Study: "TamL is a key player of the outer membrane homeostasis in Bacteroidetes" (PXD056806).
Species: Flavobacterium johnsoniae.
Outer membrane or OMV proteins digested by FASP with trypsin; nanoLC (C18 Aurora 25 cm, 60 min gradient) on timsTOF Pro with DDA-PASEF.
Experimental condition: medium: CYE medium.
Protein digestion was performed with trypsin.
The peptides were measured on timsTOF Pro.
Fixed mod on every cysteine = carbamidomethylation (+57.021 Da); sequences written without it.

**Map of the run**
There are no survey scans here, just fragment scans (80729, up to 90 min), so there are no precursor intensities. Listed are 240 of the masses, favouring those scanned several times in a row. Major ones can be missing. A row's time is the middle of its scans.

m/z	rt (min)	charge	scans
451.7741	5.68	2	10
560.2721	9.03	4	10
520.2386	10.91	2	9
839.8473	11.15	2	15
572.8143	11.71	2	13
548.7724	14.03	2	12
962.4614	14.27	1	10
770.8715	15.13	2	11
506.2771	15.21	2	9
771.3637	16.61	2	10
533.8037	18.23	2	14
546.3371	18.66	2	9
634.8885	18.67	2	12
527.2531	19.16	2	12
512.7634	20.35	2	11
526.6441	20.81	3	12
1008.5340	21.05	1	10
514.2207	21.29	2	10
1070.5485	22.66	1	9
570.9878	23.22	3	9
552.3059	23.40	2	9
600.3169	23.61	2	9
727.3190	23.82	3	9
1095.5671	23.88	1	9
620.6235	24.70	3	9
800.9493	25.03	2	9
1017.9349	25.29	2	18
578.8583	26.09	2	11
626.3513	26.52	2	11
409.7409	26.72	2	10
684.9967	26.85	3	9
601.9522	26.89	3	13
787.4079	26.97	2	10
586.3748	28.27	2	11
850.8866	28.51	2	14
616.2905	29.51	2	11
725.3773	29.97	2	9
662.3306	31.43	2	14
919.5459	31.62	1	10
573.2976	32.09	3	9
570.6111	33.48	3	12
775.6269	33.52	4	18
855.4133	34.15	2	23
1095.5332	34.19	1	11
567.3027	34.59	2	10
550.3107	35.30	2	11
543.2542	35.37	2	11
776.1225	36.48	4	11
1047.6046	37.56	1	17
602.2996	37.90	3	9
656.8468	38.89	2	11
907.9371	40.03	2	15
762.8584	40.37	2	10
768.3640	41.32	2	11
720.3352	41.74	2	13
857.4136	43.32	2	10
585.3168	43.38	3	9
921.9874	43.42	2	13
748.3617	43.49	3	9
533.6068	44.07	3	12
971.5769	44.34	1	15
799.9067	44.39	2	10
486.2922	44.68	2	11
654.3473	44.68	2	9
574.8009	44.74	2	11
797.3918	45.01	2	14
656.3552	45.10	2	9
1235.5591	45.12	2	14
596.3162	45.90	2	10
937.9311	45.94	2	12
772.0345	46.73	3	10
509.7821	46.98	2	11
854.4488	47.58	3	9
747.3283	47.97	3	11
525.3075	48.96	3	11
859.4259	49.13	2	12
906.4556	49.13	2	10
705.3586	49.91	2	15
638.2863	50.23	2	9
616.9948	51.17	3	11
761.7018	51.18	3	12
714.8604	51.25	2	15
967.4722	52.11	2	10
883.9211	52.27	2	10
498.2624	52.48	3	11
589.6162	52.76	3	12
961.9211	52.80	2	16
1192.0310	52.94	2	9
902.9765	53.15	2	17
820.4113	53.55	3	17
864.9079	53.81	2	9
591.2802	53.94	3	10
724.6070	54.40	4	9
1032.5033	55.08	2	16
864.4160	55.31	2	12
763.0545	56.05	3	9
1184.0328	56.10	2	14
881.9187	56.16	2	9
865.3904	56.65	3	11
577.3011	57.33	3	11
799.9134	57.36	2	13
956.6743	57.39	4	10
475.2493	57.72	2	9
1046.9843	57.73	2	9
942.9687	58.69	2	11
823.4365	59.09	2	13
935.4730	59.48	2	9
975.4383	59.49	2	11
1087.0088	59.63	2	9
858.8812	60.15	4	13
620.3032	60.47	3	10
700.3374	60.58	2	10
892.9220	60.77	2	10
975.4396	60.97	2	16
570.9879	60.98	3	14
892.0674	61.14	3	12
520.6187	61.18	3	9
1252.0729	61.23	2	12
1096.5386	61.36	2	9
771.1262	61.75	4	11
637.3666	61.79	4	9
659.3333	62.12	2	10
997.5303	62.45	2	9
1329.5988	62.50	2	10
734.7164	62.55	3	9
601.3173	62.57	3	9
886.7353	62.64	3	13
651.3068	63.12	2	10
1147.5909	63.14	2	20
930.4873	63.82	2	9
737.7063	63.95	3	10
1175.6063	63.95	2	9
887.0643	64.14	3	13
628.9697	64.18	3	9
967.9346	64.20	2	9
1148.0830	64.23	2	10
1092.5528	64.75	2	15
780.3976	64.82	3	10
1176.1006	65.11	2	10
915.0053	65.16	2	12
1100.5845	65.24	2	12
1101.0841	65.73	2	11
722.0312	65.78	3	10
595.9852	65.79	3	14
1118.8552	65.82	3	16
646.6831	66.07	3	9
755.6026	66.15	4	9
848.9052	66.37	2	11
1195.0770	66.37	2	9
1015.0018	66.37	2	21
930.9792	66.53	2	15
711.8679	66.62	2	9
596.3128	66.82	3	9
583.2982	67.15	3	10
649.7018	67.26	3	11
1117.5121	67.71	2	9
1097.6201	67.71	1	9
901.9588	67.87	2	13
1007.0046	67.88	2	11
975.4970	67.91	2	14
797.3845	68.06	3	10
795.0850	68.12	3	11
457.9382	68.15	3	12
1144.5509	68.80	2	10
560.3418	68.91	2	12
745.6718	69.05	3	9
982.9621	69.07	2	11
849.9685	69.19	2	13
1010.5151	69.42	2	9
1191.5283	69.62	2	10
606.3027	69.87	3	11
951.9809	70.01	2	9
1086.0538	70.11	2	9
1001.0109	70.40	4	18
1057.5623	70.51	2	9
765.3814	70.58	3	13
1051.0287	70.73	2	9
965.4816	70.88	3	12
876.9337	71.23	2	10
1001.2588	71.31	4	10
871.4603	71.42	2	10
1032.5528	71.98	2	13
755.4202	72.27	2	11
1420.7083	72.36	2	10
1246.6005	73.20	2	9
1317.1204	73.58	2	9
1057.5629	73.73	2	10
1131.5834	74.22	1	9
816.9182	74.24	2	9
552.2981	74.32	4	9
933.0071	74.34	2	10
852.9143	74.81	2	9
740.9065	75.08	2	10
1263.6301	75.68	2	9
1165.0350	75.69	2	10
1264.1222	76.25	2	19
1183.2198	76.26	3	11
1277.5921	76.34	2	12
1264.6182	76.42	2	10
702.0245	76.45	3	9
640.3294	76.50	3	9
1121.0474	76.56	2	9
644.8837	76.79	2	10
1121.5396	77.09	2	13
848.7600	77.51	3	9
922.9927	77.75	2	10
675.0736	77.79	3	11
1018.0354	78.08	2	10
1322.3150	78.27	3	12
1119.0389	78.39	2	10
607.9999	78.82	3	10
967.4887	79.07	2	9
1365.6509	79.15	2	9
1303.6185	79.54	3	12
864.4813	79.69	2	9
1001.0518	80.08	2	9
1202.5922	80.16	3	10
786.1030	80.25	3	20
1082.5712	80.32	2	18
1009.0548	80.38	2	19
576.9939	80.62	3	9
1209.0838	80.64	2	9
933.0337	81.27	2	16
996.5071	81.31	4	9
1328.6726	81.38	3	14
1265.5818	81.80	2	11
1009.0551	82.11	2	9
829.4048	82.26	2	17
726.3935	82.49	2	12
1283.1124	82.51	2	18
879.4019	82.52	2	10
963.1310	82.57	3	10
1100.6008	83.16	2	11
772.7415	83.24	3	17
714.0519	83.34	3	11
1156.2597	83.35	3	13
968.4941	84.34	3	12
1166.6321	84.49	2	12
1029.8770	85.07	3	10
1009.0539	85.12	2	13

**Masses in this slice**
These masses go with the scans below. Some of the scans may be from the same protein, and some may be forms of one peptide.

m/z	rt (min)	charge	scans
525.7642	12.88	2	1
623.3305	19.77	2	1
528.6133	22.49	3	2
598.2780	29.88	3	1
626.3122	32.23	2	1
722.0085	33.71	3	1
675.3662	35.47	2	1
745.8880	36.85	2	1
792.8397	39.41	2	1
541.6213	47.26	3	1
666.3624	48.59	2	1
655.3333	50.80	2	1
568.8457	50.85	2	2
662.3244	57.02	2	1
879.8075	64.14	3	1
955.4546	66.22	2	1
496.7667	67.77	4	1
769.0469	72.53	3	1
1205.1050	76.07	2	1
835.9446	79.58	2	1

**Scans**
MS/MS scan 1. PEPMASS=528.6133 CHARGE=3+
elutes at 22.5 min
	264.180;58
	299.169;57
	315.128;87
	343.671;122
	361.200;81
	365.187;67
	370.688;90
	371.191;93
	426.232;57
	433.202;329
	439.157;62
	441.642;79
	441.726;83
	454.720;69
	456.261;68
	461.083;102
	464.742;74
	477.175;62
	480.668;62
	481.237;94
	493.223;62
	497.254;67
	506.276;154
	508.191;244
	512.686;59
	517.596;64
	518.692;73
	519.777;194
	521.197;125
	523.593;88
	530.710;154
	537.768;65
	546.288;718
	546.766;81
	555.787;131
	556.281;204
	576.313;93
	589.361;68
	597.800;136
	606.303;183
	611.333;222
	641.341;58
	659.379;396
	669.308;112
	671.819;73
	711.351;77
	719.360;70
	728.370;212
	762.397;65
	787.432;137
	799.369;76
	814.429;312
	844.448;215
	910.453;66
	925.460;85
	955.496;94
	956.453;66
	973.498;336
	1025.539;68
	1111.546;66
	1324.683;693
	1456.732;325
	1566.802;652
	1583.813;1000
Peak labels: 433.202 is y3 | 546.288 is y4 | 659.379 is y5 | 787.432 is y6 | 844.448 is y7 | 973.498 is y8 | 555.787 is y9++ | 606.303 is y10++ | 1324.683 is y11 | 728.370 is y12++ | 611.333 is b5 | 370.688 is b6++ | 925.460 is b8 | 519.777 is b9++ | 576.313 is b10++ | 955.496 is y8-H2O | 956.453 is y8-NH3 | 546.766 is y9-H2O++ | 597.800 is y10-NH3++ | 719.360 is y12-H2O++ | 456.261 is b4-H2O | 454.720 is b8-NH3++ | 1583.813 is parent | 299.169 is int. GQI | 315.128 is int. EGQ | 481.237 is int. LTHE
Match: KMLTHEGQIIEER
P(correct): 0.99
Protein: Nicotinate-nucleotide adenylyltransferase (Fjoh_2441, A5FH54)

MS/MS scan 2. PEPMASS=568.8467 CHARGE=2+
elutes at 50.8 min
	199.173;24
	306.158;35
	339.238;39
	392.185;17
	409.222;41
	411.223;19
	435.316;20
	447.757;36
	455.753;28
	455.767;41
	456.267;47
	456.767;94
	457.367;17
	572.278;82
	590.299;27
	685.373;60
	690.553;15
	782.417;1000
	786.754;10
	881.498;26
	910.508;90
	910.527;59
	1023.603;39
Peak labels: 409.222 is y3 | 572.278 is y4 | 685.373 is y5 | 782.417 is y6 | 910.508 is y7 | 455.767 is y7++ | 1023.603 is y8 | 392.185 is y3-NH3 | 339.238 is int. LKP | 456.267 is y7++ 13C
Match: ILKPIYSFR
P(correct): 0.99
Protein: Putative N6-adenine-specific DNA methylase (SAMN05444388_105241, A0A1M7BIS7)

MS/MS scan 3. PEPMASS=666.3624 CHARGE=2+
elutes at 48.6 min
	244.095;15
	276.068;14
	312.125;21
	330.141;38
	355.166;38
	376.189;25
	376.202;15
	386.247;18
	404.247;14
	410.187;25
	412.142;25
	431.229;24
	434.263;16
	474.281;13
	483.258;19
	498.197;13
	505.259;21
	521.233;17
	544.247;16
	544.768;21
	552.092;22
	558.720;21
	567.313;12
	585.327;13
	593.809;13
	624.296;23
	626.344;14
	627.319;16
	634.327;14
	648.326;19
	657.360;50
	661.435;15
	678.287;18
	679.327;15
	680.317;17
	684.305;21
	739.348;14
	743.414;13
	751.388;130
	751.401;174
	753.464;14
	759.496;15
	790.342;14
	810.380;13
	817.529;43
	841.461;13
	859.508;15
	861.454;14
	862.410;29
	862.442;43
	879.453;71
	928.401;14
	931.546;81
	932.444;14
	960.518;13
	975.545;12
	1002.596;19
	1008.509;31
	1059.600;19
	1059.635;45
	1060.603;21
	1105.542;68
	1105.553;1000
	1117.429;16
Peak labels: 404.247 is y4 | 567.313 is y5 | 751.401 is y7 | 376.202 is y7++ | 879.453 is y8 | 1008.509 is y9 | 1105.553 is y10 | 386.247 is y4-H2O | 861.454 is y8-H2O | 862.442 is y8-NH3 | 431.229 is y8-H2O++ | 544.768 is y10-NH3++ | 657.360 is parent-H2O++
Match: LIPEQPSYSLGK
P(correct): 0.99
Protein: DNA polymerase-3 subunit epsilon (SAMN05444388_104127, A0A1M5MCA9)

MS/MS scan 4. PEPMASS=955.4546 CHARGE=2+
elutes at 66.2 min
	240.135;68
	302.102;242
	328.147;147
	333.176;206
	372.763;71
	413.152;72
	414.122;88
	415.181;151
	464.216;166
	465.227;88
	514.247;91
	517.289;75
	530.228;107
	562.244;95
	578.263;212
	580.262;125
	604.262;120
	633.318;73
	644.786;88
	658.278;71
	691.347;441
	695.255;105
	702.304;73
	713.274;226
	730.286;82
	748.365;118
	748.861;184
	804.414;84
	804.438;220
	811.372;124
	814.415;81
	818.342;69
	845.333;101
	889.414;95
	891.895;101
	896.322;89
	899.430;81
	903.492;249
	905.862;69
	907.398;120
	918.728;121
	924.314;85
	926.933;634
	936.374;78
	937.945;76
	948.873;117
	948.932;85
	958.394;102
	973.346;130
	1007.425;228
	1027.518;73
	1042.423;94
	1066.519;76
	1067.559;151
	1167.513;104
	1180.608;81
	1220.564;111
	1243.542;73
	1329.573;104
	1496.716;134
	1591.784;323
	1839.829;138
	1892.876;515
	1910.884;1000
Peak labels: 333.176 is y3 | 464.216 is y4 | 578.263 is y5 | 691.347 is y6 | 804.438 is y7 | 903.492 is y8 | 1180.608 is y10 | 748.365 is y13++ | 302.102 is b3 | 415.181 is b4 | 730.286 is b7 | 1007.425 is b9 | 1591.784 is y14-NH3 | 889.414 is y16-NH3++ | 713.274 is b7-NH3 | 702.304 is a7 | 748.861 is y13++ 13C
Match: DADINNSNYVILNMGEK
P(correct): 0.99
Protein: PrcB C-terminal (SAMN05444388_10249, A0A1M6XRW0)

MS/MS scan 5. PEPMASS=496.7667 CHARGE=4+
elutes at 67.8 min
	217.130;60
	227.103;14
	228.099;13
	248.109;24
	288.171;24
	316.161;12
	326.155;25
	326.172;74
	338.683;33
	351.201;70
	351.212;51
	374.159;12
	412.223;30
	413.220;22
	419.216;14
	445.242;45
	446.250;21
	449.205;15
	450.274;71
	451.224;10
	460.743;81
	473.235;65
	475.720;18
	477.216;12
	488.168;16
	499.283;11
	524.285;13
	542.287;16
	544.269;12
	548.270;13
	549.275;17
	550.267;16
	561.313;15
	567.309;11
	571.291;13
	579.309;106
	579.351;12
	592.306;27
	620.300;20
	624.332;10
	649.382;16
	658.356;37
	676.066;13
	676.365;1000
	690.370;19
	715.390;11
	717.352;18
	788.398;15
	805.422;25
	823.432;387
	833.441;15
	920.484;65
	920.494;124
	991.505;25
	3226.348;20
Peak labels: 676.365 is y6 | 338.683 is y6++ | 823.432 is y7 | 412.223 is y7++ | 920.484 is y8 | 460.743 is y8++ | 991.505 is b9 | 658.356 is y6-H2O | 805.422 is y7-H2O | 316.161 is b3-H2O
Match: VSFTLTLDNAPFTEGNKK via the M+2 peak
P(correct): 0.60
Protein: a variant or close relative of Peptidase subfamily M16B-like protein (Fjoh_1543, A5FJP3), if the peptide is right

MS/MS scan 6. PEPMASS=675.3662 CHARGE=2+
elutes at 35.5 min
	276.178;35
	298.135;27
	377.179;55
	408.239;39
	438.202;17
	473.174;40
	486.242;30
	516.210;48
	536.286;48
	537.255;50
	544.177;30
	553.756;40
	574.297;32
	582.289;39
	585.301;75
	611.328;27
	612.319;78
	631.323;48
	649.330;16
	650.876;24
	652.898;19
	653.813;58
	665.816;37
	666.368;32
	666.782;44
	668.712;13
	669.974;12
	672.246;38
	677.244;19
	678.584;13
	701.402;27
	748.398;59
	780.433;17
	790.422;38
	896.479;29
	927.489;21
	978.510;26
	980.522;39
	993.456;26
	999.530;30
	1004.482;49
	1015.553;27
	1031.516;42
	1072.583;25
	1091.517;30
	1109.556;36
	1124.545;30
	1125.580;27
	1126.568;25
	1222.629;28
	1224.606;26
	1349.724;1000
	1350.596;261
Peak labels: 649.330 is y6 | 748.398 is y7 | 611.328 is y11++ | 701.402 is b6 | 1015.553 is b9 | 1072.583 is b10 | 631.323 is y6-H2O | 978.510 is y9-H2O | 585.301 is b5-NH3 | 666.368 is parent-H2O++ | 1349.724 is parent
Match: KPQTFVLSNGMK
P(correct): 0.90
Protein: Peptidase subfamily M16B-like protein (Fjoh_1543, A5FJP3)

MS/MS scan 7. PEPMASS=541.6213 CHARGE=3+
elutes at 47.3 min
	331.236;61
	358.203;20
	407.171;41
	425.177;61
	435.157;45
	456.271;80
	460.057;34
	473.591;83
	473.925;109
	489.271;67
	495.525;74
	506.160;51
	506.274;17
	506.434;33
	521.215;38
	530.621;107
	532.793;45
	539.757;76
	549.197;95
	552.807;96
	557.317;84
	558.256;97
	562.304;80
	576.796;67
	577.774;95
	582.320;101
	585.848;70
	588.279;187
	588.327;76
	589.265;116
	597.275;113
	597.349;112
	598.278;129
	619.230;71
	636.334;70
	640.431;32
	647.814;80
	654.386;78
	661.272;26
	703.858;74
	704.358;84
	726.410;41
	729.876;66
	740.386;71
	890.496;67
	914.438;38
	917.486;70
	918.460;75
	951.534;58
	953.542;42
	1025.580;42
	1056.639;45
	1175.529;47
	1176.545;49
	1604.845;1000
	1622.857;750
Peak labels: 331.236 is y3 | 1056.639 is y9 | 585.848 is y10++ | 654.386 is y11++ | 539.757 is b9++ | 597.275 is b10++ | 435.157 is b4-H2O | 549.197 is b5-H2O | 1175.529 is b10-H2O | 1176.545 is b10-NH3 | 588.279 is b10-H2O++ | 729.876 is b13-H2O++ | 1622.857 is parent
Match: EGEHNIRLEDVLAK
P(correct): 0.90
Protein: Kynureninase (kynU, A5FMM4)

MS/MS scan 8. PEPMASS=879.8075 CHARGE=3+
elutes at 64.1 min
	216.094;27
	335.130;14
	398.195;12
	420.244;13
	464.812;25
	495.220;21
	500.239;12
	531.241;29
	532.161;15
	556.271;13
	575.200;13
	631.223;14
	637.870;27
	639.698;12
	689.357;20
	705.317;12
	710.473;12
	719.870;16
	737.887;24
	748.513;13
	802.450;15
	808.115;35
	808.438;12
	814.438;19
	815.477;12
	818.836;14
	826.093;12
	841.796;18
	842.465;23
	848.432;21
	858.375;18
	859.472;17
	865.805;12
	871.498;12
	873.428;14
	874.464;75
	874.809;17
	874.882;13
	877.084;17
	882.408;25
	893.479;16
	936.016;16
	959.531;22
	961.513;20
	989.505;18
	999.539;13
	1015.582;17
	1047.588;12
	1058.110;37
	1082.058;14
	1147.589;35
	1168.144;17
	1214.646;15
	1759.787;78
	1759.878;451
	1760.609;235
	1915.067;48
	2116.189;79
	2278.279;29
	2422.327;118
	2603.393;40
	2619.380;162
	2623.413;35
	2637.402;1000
Peak labels: 464.812 is y8++ | 815.477 is y14++ | 1915.067 is y17 | 1058.110 is y19++ | 2278.279 is y20 | 1168.144 is y21++ | 2422.327 is y22 | 841.796 is y23+++ | 216.094 is b2 | 871.498 is y15-NH3++ | 705.317 is b7-H2O | 2637.402 is parent
Match: NTSGYSIGVEKVEETDKNIIITVK
P(correct): 0.90
Protein: PrcB C-terminal (SAMN05444388_10249, A0A1M6XRW0)

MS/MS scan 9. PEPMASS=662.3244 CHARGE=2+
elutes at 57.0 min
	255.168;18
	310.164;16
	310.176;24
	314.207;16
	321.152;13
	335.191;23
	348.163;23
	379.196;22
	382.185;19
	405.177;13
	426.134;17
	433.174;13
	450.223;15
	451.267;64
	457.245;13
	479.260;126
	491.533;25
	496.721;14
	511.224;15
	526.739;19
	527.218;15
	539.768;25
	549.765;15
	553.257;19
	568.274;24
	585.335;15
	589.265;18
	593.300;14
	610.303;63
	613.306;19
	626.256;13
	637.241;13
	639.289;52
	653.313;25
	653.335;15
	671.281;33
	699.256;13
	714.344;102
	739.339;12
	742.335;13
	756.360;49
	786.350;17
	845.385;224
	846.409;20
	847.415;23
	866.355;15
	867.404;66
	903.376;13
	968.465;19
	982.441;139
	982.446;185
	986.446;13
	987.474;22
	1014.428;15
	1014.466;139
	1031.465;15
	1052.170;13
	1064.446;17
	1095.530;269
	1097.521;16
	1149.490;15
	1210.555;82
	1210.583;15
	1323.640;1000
Peak labels: 310.176 is y2 | 457.245 is y3 | 714.344 is y5 | 845.385 is y6 | 982.446 is y7 | 1095.530 is y8 | 1210.555 is y9 | 479.260 is b4 | 610.303 is b5 | 739.339 is b6 | 867.404 is b7 | 1014.466 is b8 | 589.265 is b9++ | 568.274 is y4-NH3 | 314.207 is a3 | 451.267 is a4 | 653.313 is parent-H2O++ | 1323.640 is parent | 405.177 is int. EQF
Match: LDIHMEQFYK
P(correct): 0.99
Protein: Putative N6-adenine-specific DNA methylase (SAMN05444388_105241, A0A1M7BIS7)

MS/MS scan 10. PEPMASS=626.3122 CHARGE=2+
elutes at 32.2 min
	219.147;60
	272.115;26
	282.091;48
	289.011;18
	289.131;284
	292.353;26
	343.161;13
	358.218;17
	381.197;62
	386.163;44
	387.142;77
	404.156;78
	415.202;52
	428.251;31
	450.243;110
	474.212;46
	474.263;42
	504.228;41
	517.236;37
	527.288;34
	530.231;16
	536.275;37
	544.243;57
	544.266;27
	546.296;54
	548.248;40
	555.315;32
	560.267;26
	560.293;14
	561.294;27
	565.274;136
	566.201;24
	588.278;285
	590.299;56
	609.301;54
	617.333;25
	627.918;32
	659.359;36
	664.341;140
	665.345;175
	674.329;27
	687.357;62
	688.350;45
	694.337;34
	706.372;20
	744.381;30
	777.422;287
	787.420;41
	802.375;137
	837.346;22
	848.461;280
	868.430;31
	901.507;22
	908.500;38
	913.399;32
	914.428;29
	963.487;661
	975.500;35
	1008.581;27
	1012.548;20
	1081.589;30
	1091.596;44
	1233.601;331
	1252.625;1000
Peak labels: 450.243 is y3 | 565.274 is y4 | 664.341 is y5 | 777.422 is y6 | 848.461 is y7 | 963.487 is y8 | 1091.596 is y9 | 546.296 is y9++ | 289.131 is b2 | 404.156 is b3 | 588.278 is b5 | 687.357 is b6 | 802.375 is b7 | 548.248 is y4-NH3 | 913.399 is b8-NH3 | 343.161 is int. VDQ | 428.251 is int. KDAI
Match: CKDAIVDQFR
P(correct): 0.99
Protein: Putative N6-adenine-specific DNA methylase (SAMN05444388_105241, A0A1M7BIS7)

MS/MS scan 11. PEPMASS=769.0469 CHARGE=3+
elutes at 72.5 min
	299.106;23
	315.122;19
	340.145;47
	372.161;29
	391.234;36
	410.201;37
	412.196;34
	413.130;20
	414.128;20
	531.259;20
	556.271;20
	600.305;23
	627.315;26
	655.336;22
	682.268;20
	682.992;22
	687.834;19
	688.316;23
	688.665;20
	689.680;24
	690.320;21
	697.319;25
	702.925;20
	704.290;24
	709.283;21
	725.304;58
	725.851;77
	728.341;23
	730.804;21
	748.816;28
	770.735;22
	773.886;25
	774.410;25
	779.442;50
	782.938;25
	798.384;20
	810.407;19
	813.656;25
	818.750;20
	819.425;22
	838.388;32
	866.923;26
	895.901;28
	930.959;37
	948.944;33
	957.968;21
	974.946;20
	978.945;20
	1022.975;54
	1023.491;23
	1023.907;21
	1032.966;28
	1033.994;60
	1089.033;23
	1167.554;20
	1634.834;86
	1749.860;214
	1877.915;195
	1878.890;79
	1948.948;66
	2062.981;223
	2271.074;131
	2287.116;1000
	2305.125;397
Peak labels: 391.234 is y3 | 779.442 is y6 | 600.305 is y9++ | 725.851 is y11++ | 1634.834 is y13 | 1749.860 is y14 | 1877.915 is y15 | 1948.948 is y16 | 688.665 is y17+++ | 1089.033 is y18++ | 556.271 is b5 | 773.886 is y12-NH3++ | 866.923 is y14-NH3++ | 1023.491 is y17-H2O++ | 340.145 is b3-NH3 | 410.201 is b4-H2O | 725.304 is b7-NH3 | 838.388 is b8-NH3 | 690.320 is b12-H2O++ | 948.944 is b16-H2O++ | 1022.975 is b17-NH3++ | 2305.125 is parent
Match: QLDAQDALNHYQEQFIFPK
P(correct): 0.99
Protein: Kynureninase (kynU, A5FMM4)

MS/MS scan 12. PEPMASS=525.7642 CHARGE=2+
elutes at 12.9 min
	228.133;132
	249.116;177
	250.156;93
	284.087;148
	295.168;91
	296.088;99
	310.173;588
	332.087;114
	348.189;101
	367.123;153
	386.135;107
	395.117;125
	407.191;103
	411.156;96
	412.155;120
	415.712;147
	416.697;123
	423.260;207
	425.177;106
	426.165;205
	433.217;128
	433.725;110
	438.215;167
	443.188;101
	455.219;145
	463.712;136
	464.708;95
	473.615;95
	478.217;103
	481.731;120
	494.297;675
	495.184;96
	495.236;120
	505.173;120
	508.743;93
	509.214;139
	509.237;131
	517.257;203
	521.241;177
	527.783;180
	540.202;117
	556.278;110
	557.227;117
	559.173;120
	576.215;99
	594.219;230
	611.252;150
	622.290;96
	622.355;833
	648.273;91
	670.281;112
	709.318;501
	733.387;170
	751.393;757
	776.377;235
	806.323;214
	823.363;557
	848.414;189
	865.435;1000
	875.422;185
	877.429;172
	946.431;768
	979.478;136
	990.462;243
Peak labels: 310.173 is y2 | 423.260 is y3 | 494.297 is y4 | 622.355 is y5 | 751.393 is y6 | 865.435 is y7 | 433.217 is y7++ | 979.478 is y8 | 557.227 is b5 | 733.387 is y6-H2O | 848.414 is y7-NH3 | 481.731 is y8-NH3++ | 411.156 is b4-H2O | 540.202 is b5-NH3 | 348.189 is int. ALY | 443.188 is int. NEQA
Match: ANNEQALYK
P(correct): 0.99
Protein: Putative N6-adenine-specific DNA methylase (SAMN05444388_105241, A0A1M7BIS7)

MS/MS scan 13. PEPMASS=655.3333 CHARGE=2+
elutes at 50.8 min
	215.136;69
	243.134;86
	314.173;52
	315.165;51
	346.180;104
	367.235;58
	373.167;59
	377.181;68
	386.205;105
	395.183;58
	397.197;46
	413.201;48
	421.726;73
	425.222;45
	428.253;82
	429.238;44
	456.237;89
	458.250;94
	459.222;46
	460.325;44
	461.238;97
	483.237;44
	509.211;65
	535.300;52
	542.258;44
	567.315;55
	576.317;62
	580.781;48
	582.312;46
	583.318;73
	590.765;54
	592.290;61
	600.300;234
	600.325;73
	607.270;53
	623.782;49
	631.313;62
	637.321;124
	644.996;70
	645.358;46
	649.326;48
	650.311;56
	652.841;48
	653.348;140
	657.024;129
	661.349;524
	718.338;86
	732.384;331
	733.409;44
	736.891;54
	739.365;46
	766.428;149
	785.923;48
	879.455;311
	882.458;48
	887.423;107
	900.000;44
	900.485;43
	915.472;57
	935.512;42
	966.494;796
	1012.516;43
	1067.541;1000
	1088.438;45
Peak labels: 461.238 is y4 | 661.349 is y6 | 732.384 is y7 | 879.455 is y8 | 966.494 is y9 | 1067.541 is y10 | 243.134 is b2 | 649.326 is b6 | 315.165 is y3-H2O | 582.312 is y11-NH3++ | 413.201 is b4-H2O | 631.313 is b6-H2O | 718.338 is b7-H2O | 215.136 is a2
Match: EITSFASLQEGK
P(correct): 0.99
Protein: DNA polymerase-3 subunit epsilon (SAMN05444388_104127, A0A1M5MCA9)

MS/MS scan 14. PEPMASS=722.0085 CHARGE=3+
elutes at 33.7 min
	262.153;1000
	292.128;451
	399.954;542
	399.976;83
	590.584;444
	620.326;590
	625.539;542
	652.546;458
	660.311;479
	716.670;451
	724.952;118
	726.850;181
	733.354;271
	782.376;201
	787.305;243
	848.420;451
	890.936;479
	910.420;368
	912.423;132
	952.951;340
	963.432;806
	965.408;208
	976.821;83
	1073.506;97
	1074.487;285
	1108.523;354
Peak labels: 262.153 is y2 | 782.376 is y6 | 910.420 is y7 | 1073.506 is y8 | 733.354 is b6 | 963.432 is b8 | 1074.487 is b9-NH3
Match: RLEGYNDDKYQYLDESR
P(correct): 0.90
Protein: DUF5683 domain-containing protein (SAMN05444388_103187, A0A1M7DNT5)

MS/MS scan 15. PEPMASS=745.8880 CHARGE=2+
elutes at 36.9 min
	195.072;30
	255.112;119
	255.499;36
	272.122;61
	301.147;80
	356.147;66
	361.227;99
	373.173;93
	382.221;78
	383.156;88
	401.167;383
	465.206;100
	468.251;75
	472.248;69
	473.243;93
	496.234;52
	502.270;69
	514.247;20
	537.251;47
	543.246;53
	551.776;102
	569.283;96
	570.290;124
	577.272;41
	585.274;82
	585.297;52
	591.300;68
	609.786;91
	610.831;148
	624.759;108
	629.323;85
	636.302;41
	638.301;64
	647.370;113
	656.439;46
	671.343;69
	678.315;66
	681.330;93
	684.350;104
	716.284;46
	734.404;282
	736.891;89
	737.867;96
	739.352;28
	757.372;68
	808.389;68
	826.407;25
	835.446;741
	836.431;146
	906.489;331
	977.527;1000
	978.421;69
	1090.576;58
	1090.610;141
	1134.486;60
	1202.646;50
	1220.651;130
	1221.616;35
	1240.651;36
Peak labels: 977.527 is y10 | 1090.610 is y11 | 272.122 is b3 | 401.167 is b4 | 514.247 is b5 | 383.156 is b4-H2O | 373.173 is a4
Match: GVDELTSSLIGNGTK
P(correct): 0.60
Protein: a variant or close relative of Peptidase subfamily M16B-like protein (Fjoh_1543, A5FJP3), if the peptide is right

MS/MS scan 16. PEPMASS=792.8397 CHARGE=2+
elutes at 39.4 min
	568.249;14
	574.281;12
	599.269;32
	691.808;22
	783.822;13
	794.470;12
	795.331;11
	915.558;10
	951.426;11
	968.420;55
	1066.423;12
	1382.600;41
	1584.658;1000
Peak labels: 568.249 is y4 | 968.420 is y7 | 1382.600 is y11 | 691.808 is y11++ | 1066.423 is y8-NH3 | 783.822 is parent-H2O++ | 1584.658 is parent
Match: SDGEIDERDFMDR
P(correct): 0.90
Protein: Nicotinate-nucleotide adenylyltransferase (Fjoh_2441, A5FH54)

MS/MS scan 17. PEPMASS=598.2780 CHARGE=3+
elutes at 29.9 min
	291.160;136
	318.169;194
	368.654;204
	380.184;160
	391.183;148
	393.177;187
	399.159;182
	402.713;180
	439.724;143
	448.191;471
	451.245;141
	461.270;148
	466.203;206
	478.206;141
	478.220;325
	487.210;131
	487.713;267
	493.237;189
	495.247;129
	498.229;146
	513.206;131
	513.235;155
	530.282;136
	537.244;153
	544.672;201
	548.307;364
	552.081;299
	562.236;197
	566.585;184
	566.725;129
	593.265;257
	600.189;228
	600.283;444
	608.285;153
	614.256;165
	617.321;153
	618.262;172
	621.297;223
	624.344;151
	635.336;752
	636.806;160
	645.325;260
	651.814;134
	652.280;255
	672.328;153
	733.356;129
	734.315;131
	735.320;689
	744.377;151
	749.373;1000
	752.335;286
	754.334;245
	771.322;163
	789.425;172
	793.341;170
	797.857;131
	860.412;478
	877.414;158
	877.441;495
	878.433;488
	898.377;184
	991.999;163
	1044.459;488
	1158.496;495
Peak labels: 461.270 is y5 | 548.307 is y6 | 635.336 is y7 | 318.169 is y7++ | 749.373 is y8 | 877.441 is y10 | 466.203 is b4 | 652.280 is b5 | 487.210 is b8++ | 1044.459 is b9 | 1158.496 is b10 | 617.321 is y7-H2O | 860.412 is y10-NH3 | 448.191 is b4-H2O | 735.320 is b6-H2O | 368.654 is b6-NH3++ | 898.377 is b7-H2O | 478.206 is b8-H2O++ | 614.256 is b11-H2O++ | 393.177 is int. TYGA
Match: EQHAWTYGANSSIGSGK
P(correct): 0.99
Protein: Peptidase subfamily M16B-like protein (Fjoh_1543, A5FJP3)

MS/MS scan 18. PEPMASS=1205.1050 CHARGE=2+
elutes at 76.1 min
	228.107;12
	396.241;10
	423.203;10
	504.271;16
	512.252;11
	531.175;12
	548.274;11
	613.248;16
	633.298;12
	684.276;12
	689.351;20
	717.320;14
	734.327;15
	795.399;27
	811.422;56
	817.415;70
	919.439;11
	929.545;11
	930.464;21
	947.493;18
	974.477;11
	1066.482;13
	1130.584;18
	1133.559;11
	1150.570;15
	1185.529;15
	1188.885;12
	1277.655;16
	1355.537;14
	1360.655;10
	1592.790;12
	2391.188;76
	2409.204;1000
Peak labels: 504.271 is y4 | 689.351 is y6 | 817.415 is y8 | 1130.584 is y11 | 1277.655 is y12 | 811.422 is b7 | 974.477 is b8 | 1592.790 is b14 | 1360.655 is y13-H2O | 2409.204 is parent
Match: INLNENIYGTFAEIGAGQETVR
P(correct): 0.90
Protein: Nicotinate-nucleotide adenylyltransferase (Fjoh_2441, A5FH54)

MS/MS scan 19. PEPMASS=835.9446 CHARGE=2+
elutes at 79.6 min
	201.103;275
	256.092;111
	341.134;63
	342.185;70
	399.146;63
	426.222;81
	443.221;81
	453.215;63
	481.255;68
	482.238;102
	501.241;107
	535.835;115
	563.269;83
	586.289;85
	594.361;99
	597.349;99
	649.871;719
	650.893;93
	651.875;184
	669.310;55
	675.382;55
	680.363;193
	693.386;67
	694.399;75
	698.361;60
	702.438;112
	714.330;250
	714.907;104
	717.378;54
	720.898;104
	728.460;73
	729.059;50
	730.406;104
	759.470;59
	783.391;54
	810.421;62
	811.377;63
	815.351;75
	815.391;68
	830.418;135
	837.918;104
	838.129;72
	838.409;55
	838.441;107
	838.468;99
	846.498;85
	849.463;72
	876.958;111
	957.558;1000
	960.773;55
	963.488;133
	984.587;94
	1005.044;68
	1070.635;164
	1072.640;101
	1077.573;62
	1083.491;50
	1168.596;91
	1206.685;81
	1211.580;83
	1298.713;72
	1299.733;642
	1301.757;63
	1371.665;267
Peak labels: 702.438 is y6 | 759.470 is y7 | 957.558 is y9 | 1070.635 is y10 | 535.835 is y10++ | 1298.713 is y12 | 649.871 is y12++ | 714.330 is b6 | 811.377 is b7 | 342.185 is int. PML
Match: GWEPMLPTGISEIIK
P(correct): 0.90
Protein: Nicotinate-nucleotide adenylyltransferase (Fjoh_2441, A5FH54)

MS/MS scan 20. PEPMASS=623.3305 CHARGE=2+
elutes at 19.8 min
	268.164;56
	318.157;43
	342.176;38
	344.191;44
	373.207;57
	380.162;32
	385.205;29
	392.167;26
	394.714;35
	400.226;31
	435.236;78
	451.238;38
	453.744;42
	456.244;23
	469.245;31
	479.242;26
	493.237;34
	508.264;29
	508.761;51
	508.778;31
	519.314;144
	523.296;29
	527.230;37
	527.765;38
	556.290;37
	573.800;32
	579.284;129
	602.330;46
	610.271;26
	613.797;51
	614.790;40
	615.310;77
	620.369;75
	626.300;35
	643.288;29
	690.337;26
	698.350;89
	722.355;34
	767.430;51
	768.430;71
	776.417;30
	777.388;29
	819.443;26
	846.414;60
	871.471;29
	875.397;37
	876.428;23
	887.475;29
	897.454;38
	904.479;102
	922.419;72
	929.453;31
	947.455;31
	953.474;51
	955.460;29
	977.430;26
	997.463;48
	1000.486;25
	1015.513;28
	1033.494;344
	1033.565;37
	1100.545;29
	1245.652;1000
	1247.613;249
Peak labels: 519.314 is y5 | 620.369 is y6 | 767.430 is y7 | 904.479 is y8 | 573.800 is y10++ | 342.176 is b3 | 479.242 is b4 | 626.300 is b5 | 897.454 is b8 | 887.475 is y8-NH3 | 1015.513 is y9-NH3 | 508.264 is y9-NH3++ | 451.238 is a4 | 1245.652 is parent
Match: VNQHFTGITTK
P(correct): 0.90
Protein: DNA polymerase-3 subunit epsilon (SAMN05444388_104127, A0A1M5MCA9)

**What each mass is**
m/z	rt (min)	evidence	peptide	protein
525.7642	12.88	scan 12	ANNEQALYK	Putative N6-adenine-specific DNA methylase (A0A1M7BIS7)
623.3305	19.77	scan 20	VNQHFTGITTK	DNA polymerase-3 subunit epsilon (A0A1M5MCA9)
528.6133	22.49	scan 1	KMLTHEGQIIEER	Nicotinate-nucleotide adenylyltransferase (A5FH54)
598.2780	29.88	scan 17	EQHAWTYGANSSIGSGK	Peptidase subfamily M16B-like protein (A5FJP3)
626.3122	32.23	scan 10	CKDAIVDQFR	Putative N6-adenine-specific DNA methylase (A0A1M7BIS7)
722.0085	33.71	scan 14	RLEGYNDDKYQYLDESR	DUF5683 domain-containing protein (A0A1M7DNT5)
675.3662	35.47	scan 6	KPQTFVLSNGMK	Peptidase subfamily M16B-like protein (A5FJP3)
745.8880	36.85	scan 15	GVDELTSSLIGNGTK (uncertain)	a variant or close relative of Peptidase subfamily M16B-like protein (A5FJP3), if the peptide is right
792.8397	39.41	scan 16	SDGEIDERDFMDR	Nicotinate-nucleotide adenylyltransferase (A5FH54)
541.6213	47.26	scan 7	EGEHNIRLEDVLAK	kynU
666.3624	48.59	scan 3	LIPEQPSYSLGK	DNA polymerase-3 subunit epsilon (A0A1M5MCA9)
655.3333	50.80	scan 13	EITSFASLQEGK	DNA polymerase-3 subunit epsilon (A0A1M5MCA9)
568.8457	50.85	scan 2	ILKPIYSFR	Putative N6-adenine-specific DNA methylase (A0A1M7BIS7)
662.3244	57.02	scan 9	LDIHMEQFYK	Putative N6-adenine-specific DNA methylase (A0A1M7BIS7)
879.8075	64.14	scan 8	NTSGYSIGVEKVEETDKNIIITVK	PrcB C-terminal (A0A1M6XRW0)
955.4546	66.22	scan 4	DADINNSNYVILNMGEK	PrcB C-terminal (A0A1M6XRW0)
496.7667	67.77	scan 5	VSFTLTLDNAPFTEGNKK via the M+2 peak (uncertain)	a variant or close relative of Peptidase subfamily M16B-like protein (A5FJP3), if the peptide is right
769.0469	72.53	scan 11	QLDAQDALNHYQEQFIFPK	kynU
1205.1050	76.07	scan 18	INLNENIYGTFAEIGAGQETVR	Nicotinate-nucleotide adenylyltransferase (A5FH54)
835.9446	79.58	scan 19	GWEPMLPTGISEIIK	Nicotinate-nucleotide adenylyltransferase (A5FH54)

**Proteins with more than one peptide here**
- Scans 1, 16, 18 and 19: 4 peptides of Nicotinate-nucleotide adenylyltransferase (Fjoh_2441, A5FH54). These scans cover residues 26-47, 91-103, 305-317 and 455-469 of its 486 residues.
- Scans 2, 9, 10 and 12: 4 peptides of Putative N6-adenine-specific DNA methylase (SAMN05444388_105241, A0A1M7BIS7). These scans cover residues 60-77, 115-124 and 313-322 of its 387 residues.
- Scans 3, 13 and 20: 3 peptides of DNA polymerase-3 subunit epsilon (SAMN05444388_104127, A0A1M5MCA9). These scans cover residues 126-137, 228-238 and 311-322 of its 459 residues.
- Scans 4 and 8: 2 peptides of PrcB C-terminal (SAMN05444388_10249, A0A1M6XRW0). These scans cover residues 69-109 of its 141 residues.
- Scans 6 and 17: 2 peptides of Peptidase subfamily M16B-like protein (Fjoh_1543, A5FJP3). These scans cover residues 37-48 and 311-327 of its 682 residues. Scans 5 and 15 may belong here too.
- Scans 7 and 11: 2 peptides of Kynureninase (kynU, A5FMM4). These scans cover residues 12-30 and 162-175 of its 425 residues.